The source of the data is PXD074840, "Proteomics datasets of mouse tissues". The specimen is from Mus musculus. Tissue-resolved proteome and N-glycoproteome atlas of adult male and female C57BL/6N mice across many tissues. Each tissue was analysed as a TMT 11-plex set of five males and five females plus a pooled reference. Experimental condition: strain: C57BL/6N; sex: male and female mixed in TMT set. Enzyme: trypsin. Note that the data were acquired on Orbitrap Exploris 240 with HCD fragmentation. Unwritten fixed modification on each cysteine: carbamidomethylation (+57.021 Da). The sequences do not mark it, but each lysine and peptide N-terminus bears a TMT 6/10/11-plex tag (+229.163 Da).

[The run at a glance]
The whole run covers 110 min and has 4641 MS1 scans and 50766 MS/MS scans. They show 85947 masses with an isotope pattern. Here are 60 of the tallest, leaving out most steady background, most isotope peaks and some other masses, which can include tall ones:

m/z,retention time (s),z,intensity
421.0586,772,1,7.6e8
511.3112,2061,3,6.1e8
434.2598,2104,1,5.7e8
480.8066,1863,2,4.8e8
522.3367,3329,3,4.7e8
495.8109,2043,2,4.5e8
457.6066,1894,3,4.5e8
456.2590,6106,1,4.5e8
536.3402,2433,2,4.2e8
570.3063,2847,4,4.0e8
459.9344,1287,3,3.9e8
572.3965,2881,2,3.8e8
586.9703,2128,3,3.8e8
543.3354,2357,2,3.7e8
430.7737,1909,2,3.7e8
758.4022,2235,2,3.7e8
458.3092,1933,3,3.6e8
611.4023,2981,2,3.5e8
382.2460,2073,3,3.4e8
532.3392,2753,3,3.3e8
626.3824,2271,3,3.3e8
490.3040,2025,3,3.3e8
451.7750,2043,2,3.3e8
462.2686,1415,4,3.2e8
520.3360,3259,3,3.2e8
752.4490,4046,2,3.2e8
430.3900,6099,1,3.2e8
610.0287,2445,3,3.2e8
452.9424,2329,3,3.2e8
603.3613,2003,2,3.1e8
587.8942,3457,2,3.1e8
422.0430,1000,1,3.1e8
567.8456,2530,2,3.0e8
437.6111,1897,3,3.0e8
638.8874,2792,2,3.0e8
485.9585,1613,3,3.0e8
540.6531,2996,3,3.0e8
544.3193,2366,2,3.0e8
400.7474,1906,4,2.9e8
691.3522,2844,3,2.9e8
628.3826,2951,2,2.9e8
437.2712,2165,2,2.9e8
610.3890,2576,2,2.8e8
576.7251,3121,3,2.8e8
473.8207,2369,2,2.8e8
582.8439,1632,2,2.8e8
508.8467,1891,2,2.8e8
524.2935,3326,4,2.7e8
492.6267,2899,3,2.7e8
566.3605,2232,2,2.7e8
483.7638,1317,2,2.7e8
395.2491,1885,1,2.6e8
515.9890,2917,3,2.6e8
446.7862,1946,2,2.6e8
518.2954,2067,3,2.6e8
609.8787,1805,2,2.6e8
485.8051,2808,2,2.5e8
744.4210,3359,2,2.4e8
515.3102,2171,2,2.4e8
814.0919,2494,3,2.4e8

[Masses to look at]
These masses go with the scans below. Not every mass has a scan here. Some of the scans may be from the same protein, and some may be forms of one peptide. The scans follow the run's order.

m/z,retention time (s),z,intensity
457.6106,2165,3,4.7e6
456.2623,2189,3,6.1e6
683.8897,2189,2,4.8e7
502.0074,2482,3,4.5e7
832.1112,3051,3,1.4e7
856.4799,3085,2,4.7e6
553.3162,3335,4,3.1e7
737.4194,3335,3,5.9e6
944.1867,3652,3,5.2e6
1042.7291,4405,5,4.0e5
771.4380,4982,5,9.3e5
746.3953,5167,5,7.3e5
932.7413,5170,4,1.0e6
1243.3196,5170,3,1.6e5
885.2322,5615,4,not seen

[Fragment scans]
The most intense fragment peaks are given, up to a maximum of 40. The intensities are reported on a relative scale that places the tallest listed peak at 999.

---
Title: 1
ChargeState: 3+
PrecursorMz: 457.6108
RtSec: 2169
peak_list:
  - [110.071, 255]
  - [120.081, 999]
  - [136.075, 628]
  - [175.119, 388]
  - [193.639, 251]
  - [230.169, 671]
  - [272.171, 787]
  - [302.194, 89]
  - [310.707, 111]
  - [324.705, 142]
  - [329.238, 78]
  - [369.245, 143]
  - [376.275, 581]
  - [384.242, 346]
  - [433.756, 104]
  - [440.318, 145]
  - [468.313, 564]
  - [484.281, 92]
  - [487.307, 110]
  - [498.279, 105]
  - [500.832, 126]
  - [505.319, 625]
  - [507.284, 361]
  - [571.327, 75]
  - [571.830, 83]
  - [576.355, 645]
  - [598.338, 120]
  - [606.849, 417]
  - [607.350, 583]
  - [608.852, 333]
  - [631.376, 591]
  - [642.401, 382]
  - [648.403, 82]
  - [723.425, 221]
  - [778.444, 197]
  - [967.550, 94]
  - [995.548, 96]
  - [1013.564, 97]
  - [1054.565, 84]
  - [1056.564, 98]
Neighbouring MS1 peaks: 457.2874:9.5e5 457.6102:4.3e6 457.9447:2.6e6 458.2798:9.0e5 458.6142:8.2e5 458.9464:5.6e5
Assigned peaks: 376.275 is y1 +K, 505.319 is y2 +E, 576.355 is y3 +A, 723.425 is y4 +F, 193.639 is b1++ +R, 648.403 is b3 +VY, 324.705 is b3++, 433.756 is b5++ +FA, 995.548 is b6 +E, 498.279 is b6++, 487.307 is y2-H2O, 967.550 is y6-H2O, 484.281 is y6-H2O++, 468.313 is b2-NH3, 631.376 is b3-NH3, 778.444 is b4-NH3, 120.081 is Imm-F, 136.075 is Imm-Y, 230.169 is whole tag
Top hit: RVYFAEK
Assignment confidence: secure, 99%
Lower-ranked matches: none found

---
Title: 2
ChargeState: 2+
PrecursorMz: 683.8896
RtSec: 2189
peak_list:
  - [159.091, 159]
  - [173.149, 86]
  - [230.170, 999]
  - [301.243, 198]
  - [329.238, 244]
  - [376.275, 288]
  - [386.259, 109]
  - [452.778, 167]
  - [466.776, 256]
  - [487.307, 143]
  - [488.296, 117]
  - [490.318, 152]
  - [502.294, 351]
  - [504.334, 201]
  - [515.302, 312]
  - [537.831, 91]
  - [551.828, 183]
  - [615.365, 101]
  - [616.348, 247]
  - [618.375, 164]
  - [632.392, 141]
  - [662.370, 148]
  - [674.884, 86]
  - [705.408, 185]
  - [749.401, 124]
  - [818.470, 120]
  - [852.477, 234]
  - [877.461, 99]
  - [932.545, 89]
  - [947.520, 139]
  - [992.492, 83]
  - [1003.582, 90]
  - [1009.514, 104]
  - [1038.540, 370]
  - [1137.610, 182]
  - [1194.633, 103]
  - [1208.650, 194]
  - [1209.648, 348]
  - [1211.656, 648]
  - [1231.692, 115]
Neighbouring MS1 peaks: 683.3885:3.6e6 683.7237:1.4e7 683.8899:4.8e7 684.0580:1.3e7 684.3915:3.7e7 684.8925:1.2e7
Assigned peaks: 376.275 is y1 +K, 490.318 is y2 +N, 618.375 is y4 +GA, 705.408 is y5 +S, 852.477 is y6 +F, 1038.540 is y8 +GE, 329.238 is b1 +V, 386.259 is b2 +G, 515.302 is b3 +E, 662.370 is b4 +F, 749.401 is b5 +S, 877.461 is b7 +GA, 301.243 is a1, 487.307 is a3, 674.884 is parent-H2O++, 230.170 is whole tag
Top hit: VGEFSGANK
Assignment confidence: secure, 99%
Lower-ranked matches: none found
Further peaks fit a co-eluting peptide: KESEAVEWQQK (3+, m/z 683.72): 504.334 is y2, 632.392 is y3, 818.470 is y4, 932.545 is b4, 947.520 is y5, 1003.582 is b5, 1231.692 is b7

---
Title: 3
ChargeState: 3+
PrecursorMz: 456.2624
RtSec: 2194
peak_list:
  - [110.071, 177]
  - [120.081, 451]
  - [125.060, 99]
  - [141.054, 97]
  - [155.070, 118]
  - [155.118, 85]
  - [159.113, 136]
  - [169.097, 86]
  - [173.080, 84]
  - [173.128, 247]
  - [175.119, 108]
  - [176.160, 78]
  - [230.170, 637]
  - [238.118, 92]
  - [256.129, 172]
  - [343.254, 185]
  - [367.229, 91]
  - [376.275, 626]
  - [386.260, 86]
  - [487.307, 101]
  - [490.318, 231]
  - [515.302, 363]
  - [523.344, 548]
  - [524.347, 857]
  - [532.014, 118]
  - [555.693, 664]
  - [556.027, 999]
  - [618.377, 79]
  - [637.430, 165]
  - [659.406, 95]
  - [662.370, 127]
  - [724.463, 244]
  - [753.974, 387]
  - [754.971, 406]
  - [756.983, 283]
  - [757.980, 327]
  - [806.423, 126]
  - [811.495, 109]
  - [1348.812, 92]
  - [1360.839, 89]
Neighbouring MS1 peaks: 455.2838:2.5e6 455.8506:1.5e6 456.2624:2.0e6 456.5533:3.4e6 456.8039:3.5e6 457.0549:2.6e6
The same neutral mass as scan 2, at another charge and at about the same time. Shared peaks include that scan's b2, b3, b4, y1, y2 and y4.
Assigned peaks: 376.275 is y1 +K, 490.318 is y2 +N, 618.377 is y4 +GA, 386.260 is b2 +VG, 515.302 is b3 +E, 662.370 is b4 +F, 806.423 is b6 +SG, 487.307 is a3, 120.081 is Imm-F, 230.170 is whole tag
Top hit: VGEFSGANK
Assignment confidence: secure, 99%
Lower-ranked matches: none found

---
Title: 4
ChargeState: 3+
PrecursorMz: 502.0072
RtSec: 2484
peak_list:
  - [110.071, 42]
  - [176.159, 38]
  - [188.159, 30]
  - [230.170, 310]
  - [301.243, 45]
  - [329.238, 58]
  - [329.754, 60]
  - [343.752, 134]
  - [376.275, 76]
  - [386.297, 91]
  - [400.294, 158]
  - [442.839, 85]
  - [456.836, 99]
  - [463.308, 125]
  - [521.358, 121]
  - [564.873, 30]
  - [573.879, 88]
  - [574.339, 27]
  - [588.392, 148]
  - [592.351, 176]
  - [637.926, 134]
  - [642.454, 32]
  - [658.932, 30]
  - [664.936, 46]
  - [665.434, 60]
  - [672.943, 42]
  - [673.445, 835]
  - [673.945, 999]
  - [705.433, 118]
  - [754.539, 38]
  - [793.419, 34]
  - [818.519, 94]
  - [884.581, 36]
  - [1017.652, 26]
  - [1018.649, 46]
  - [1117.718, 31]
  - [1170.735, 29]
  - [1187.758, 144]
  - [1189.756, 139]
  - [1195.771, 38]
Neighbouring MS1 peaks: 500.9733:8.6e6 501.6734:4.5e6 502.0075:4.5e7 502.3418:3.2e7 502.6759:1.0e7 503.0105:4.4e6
Assigned peaks: 376.275 is y1 +K, 463.308 is y2 +S, 592.351 is y3 +E, 705.433 is y4 +I, 818.519 is y5 +L, 588.392 is y6++ +K, 329.238 is b1 +V, 343.752 is b2++ +K, 400.294 is b3++ +L, 456.836 is b4++ +I, 521.358 is b5++ +E, 564.873 is b6++ +S, 574.339 is y3-H2O, 301.243 is a1, 230.170 is whole tag
Top hit: VKLIESK
Assignment confidence: secure, 99%
Lower-ranked matches: none found

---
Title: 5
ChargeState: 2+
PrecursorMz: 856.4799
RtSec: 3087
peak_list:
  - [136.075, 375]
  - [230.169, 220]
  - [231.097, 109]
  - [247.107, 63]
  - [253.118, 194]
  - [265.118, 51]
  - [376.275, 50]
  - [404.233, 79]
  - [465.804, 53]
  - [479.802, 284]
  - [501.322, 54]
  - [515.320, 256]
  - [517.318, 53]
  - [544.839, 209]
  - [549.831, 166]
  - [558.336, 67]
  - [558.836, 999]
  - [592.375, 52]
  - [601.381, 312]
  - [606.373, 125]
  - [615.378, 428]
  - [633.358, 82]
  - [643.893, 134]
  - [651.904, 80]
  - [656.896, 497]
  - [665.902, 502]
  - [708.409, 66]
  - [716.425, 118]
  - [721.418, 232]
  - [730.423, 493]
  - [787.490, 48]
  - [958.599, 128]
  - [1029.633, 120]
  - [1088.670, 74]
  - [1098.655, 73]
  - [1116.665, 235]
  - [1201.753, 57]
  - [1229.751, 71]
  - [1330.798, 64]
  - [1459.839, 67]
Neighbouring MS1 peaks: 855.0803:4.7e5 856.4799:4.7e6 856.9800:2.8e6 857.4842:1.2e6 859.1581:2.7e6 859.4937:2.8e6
Assigned peaks: 253.118 is y2 +YA, 958.599 is b4, 1029.633 is b5 +A, 515.320 is b5++, 1116.665 is b6 +S, 558.836 is b6++, 1229.751 is b7 +I, 615.378 is b7++, 1330.798 is b8 +T, 665.902 is b8++, 1459.839 is b9 +E, 730.423 is b9++, 1098.655 is b6-H2O, 549.831 is b6-H2O++, 606.373 is b7-H2O++, 656.896 is b8-H2O++, 721.418 is b9-H2O++, 1088.670 is a6, 1201.753 is a7, 231.097 is TE internal, 136.075 is Imm-Y, 230.169 is whole tag
Top hit: EKLEASITEYA
Assignment confidence: secure, 99%
Lower-ranked matches: none found

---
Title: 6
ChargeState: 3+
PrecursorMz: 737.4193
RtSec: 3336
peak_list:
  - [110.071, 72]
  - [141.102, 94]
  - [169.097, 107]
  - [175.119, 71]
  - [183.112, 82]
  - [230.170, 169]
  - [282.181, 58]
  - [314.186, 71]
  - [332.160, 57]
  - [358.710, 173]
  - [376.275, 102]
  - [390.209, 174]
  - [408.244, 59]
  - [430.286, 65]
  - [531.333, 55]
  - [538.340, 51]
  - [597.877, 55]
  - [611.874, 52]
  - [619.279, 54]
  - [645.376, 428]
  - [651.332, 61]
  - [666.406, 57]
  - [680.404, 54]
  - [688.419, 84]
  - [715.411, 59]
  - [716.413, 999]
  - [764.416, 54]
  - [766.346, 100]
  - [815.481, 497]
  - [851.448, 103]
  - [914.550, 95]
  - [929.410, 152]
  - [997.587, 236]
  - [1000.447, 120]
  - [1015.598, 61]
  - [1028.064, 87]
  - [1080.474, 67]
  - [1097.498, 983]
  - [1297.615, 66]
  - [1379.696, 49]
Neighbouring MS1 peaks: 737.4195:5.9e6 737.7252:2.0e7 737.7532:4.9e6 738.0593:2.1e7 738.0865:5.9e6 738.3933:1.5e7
Assigned peaks: 376.275 is y1 +K, 651.332 is y3 +CD, 764.416 is y4 +L, 851.448 is y5 +S, 1379.696 is y9, 538.340 is b5++, 611.874 is b6++ +F, 680.404 is b7++ +H, 715.411 is b8-NH3++, 110.071 is Imm-H, 230.170 is whole tag
Top hit: MIKPFFHSLCDK
Assignment confidence: probable, 90%
Lower-ranked matches: none found
Further peaks fit a co-eluting peptide: TVTNAVVTVPAYFNDSQR (3+, m/z 737.72): 175.119 is y1, 390.209 is y3, 430.286 is b2, 531.333 is b3, 619.279 is y5, 645.376 is b4, 716.413 is b5, 766.346 is y6, 815.481 is b6, 914.550 is b7, 929.410 is y7, 1000.447 is y8, 1015.598 is b8, 1097.498 is y9, 1297.615 is y11

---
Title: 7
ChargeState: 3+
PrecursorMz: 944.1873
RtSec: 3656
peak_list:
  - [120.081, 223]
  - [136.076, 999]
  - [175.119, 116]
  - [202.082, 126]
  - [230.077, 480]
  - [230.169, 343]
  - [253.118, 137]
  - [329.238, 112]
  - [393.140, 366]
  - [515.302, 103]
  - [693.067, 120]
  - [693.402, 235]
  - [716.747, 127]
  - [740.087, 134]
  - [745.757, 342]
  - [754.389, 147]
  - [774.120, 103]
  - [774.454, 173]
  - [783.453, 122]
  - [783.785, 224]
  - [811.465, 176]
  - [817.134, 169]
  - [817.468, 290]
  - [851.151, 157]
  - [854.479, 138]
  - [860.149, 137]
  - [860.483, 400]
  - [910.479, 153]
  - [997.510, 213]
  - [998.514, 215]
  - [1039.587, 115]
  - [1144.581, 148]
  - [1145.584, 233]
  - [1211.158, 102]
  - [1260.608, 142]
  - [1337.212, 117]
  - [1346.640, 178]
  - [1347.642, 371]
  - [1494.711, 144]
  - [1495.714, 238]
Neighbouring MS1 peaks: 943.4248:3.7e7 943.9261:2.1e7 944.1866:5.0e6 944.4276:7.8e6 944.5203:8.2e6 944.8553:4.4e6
Assigned peaks: 253.118 is y2 +YA, 329.238 is b1 +V, 515.302 is b3 +GE, 120.081 is Imm-F, 136.076 is Imm-Y, 230.169 is whole tag
Top hit: VGEFSGANKEKLEASITEYA
Assignment confidence: uncertain, 60%
Lower-ranked matches: none found

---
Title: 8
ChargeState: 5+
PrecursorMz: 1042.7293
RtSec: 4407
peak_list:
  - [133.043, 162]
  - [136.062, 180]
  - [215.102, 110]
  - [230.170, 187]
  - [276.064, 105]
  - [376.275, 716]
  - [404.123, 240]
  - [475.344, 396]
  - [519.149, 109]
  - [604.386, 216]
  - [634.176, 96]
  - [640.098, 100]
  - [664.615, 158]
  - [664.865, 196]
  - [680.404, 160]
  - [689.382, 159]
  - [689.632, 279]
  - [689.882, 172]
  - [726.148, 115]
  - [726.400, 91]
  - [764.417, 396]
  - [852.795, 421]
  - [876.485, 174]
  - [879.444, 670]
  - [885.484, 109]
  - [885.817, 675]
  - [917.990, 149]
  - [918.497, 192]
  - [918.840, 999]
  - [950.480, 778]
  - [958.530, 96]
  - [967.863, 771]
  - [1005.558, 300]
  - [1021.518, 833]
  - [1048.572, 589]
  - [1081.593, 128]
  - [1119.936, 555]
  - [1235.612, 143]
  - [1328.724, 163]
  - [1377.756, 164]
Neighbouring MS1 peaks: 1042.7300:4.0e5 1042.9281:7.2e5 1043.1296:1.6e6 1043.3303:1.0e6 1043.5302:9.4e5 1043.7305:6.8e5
Assigned peaks: 376.275 is y1 +K, 475.344 is y2 +V, 604.386 is y3 +E, 764.417 is y4 +C, 879.444 is y5 +D, 950.480 is y6 +A, 1021.518 is y7 +A, 1235.612 is y9 +DV, 680.404 is b7++, 917.990 is b11++, 852.795 is b15+++, 885.817 is b16+++ +V, 1377.756 is b17++ +V, 918.840 is b17+++, 967.863 is b18+++ +F, 1005.558 is b19+++ +L, 1048.572 is b20+++ +E, 1081.593 is b21+++ +V, 1119.936 is b22+++ +D, 215.102 is VD internal, 276.064 is CD internal, 404.123 is DCQ internal, 519.149 is DDCQ internal, 133.043 is Imm-C(cam), 230.170 is whole tag, 918.497 is b11++ isotope
Top hit: MIKPFFHSLCDKYSNVVFLEVDVDDCQDVAADCEVK
Assignment confidence: secure, 99%
Lower-ranked matches: none found

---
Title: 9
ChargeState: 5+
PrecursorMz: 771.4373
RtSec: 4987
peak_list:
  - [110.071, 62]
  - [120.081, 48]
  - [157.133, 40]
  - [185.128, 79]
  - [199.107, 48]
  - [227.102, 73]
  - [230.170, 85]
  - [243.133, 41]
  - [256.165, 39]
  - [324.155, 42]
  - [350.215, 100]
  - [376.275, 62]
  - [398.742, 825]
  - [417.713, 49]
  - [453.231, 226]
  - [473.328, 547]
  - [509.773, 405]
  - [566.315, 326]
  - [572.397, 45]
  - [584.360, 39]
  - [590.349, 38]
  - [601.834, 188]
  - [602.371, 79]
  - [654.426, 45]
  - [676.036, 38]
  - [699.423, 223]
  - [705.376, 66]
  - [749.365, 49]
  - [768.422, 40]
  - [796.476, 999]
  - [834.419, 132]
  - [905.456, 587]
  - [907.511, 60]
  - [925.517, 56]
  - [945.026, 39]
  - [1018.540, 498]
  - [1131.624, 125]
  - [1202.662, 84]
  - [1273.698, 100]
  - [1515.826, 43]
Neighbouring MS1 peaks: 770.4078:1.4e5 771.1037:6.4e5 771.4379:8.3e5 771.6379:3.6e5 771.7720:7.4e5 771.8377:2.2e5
Assigned peaks: 376.275 is y1 +K, 572.397 is y3 +PV, 654.426 is y8++, 749.365 is b5, 945.026 is b13++, 676.036 is b14+++ +H, 110.071 is Imm-H, 120.081 is Imm-F, 230.170 is whole tag
Top hit: DFEGAVDLLDKLNHYLEDKPSPPPVK
Assignment confidence: uncertain, 55%
Lower-ranked matches: none found
Further peaks fit a co-eluting peptide: NVFDEAILAALEPPEPK (3+, m/z 771.10): 473.328 is y2, 590.349 is b3, 602.371 is y3, 699.423 is y4, 705.376 is b4, 796.476 is y5, 834.419 is b5, 905.456 is b6, 925.517 is y6, 1018.540 is b7, 1131.624 is b8, 1202.662 is b9, 1273.698 is b10, 1515.826 is b12

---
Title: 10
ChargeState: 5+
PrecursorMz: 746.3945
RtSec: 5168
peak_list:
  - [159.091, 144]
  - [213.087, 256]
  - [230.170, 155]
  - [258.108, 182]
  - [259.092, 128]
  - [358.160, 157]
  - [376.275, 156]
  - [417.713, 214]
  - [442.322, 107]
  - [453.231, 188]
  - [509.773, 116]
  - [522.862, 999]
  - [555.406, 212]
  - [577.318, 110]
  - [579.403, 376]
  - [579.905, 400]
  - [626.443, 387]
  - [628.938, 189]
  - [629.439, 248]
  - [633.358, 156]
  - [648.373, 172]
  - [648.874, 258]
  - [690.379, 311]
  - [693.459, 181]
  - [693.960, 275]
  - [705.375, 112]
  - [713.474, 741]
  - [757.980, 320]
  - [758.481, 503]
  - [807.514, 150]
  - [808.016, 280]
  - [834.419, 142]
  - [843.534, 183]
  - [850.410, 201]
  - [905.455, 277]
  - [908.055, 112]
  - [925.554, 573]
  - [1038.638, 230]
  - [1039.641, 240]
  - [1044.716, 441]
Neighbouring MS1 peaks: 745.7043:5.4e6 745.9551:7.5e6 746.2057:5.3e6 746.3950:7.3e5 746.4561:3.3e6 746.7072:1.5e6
Assigned peaks: 376.275 is y1 +K, 633.358 is y3 +PC, 690.379 is y4 +G, 850.410 is y5 +C, 577.318 is b3 +EAF, 705.375 is b4 +Q, 834.419 is b5 +E, 905.455 is b6 +A, 159.091 is Imm-W, 230.170 is whole tag
Top hit: EAFQEALAAAGDKLVVVDFSATWCGPCK
Assignment confidence: probable, 90%
Lower-ranked matches: none found
Further peaks fit a co-eluting peptide: VLLASPDLQEAVEEVLPTLKK (4+, m/z 745.70): 442.322 is b2, 555.406 is b3, 626.443 is b4, 713.474 is b5, 925.554 is b7, 1038.638 is b8, 1044.716 is y5

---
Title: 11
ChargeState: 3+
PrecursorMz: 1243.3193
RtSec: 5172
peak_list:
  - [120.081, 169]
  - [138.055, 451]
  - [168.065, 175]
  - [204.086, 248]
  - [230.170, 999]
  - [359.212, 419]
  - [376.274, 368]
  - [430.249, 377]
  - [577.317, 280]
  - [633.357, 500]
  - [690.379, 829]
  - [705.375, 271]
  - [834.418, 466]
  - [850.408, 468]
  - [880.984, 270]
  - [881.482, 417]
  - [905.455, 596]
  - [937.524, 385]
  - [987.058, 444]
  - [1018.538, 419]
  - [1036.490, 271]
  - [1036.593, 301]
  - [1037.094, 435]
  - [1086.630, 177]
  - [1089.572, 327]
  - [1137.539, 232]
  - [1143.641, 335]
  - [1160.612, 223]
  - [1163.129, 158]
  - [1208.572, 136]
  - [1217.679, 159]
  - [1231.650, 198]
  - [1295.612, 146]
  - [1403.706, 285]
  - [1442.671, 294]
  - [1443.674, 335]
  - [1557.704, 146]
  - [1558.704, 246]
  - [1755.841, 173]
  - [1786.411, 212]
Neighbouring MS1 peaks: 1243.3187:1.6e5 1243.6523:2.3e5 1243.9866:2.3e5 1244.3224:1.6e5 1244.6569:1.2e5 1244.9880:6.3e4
The same neutral mass as scan 10, at another charge and at about the same time. The peaks in common include scan 10's b3, b4, b5, b6, y1, y3, y4 and y5.
Assigned peaks: 376.274 is y1 +K, 633.357 is y3 +PC, 690.379 is y4 +G, 850.408 is y5 +C, 1036.490 is y6 +W, 1137.539 is y7 +T, 1208.572 is y8 +A, 1295.612 is y9 +S, 1442.671 is y10 +F, 1557.704 is y11 +D, 1755.841 is y13 +VV, 1163.129 is y16++ +KLV, 359.212 is b1 +E, 430.249 is b2 +A, 577.317 is b3 +F, 705.375 is b4 +Q, 834.418 is b5 +E, 905.455 is b6 +A, 1018.538 is b7 +L, 1089.572 is b8 +A, 1160.612 is b9 +A, 1231.650 is b10 +A, 1403.706 is b12 +GD, 880.984 is b13++ +K, 937.524 is b14++ +L, 987.058 is b15++ +V, 1036.593 is b16++ +V, 1143.641 is b18++ +VD, 120.081 is Imm-F, 230.170 is whole tag, 881.482 is b13++ isotope, 1037.094 is b16++ isotope, 1443.674 is y10 isotope, 1558.704 is y11 isotope
Top hit: EAFQEALAAAGDKLVVVDFSATWCGPCK
Assignment confidence: secure, 99%
Lower-ranked matches: none found

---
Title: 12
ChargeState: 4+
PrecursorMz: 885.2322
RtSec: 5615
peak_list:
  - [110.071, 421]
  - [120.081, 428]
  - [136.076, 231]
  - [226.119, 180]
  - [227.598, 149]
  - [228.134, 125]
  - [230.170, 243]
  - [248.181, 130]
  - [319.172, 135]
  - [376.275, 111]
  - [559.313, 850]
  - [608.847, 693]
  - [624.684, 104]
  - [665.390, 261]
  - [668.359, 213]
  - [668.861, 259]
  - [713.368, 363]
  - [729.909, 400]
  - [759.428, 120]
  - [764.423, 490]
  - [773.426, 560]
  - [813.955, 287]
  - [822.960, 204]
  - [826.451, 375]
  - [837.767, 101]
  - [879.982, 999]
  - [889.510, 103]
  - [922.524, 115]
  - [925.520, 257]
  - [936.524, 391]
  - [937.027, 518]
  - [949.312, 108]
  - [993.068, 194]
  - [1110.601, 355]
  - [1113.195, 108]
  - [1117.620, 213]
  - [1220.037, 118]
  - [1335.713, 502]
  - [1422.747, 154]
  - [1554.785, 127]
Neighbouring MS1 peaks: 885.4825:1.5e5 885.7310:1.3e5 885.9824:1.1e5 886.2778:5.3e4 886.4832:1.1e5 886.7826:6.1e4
Assigned peaks: 319.172 is y3 +SGR, 713.368 is y7, 826.451 is y8 +L, 925.520 is y9 +V, 1110.601 is y11 +GQ, 1335.713 is y13 +PQ, 668.359 is y13++, 1422.747 is y14 +S, 889.510 is b5, 1117.620 is b7 +LD, 559.313 is b7++, 608.847 is b8++ +V, 665.390 is b9++ +L, 729.909 is b10++ +E, 773.426 is b11++ +S, 822.960 is b12++ +V, 879.982 is b13++ +N, 936.524 is b14++ +L, 993.068 is b15++ +L, 764.423 is b11-H2O++, 813.955 is b12-H2O++, 226.119 is PQ internal, 228.134 is NL internal, 110.071 is Imm-H, 120.081 is Imm-F, 230.170 is whole tag, 668.861 is y13++ isotope, 937.027 is b14++ isotope
Top hit: RNELFLDVLESVNLLMSPQGQVLSAHVSGR
Assignment confidence: secure, 99%
Lower-ranked matches: none found

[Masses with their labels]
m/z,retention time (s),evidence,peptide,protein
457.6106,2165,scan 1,RVYFAEK,Crip2
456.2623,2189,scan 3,VGEFSGANK,Txn
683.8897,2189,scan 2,VGEFSGANK,Txn
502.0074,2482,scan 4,VKLIESK,Txn (or a close relative)
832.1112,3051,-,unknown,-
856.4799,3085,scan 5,EKLEASITEYA,Txn
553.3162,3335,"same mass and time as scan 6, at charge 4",MIKPFFHSLCDK,Txn
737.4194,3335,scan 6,MIKPFFHSLCDK,Txn
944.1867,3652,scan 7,VGEFSGANKEKLEASITEYA (uncertain),"Txn, if the peptide is right"
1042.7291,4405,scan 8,MIKPFFHSLCDKYSNVVFLEVDVDDCQDVAADCEVK,Txn
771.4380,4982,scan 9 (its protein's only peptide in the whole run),DFEGAVDLLDKLNHYLEDKPSPPPVK (uncertain),"Exoc8, if the peptide is right (rests on one peptide)"
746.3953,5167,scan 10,EAFQEALAAAGDKLVVVDFSATWCGPCK,Txn
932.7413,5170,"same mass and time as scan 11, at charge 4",EAFQEALAAAGDKLVVVDFSATWCGPCK,Txn
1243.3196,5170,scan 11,EAFQEALAAAGDKLVVVDFSATWCGPCK,Txn
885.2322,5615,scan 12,RNELFLDVLESVNLLMSPQGQVLSAHVSGR,Ap2m1

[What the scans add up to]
- Scans 2, 3, 4, 5, 6, 8, 10 and 11: 6 peptides of Thioredoxin (Txn, P10639). These scans cover residues 2-72 and 86-105 of its 105 residues. 1 of the peptides could also come from a close relative. Scan 7 may belong here too.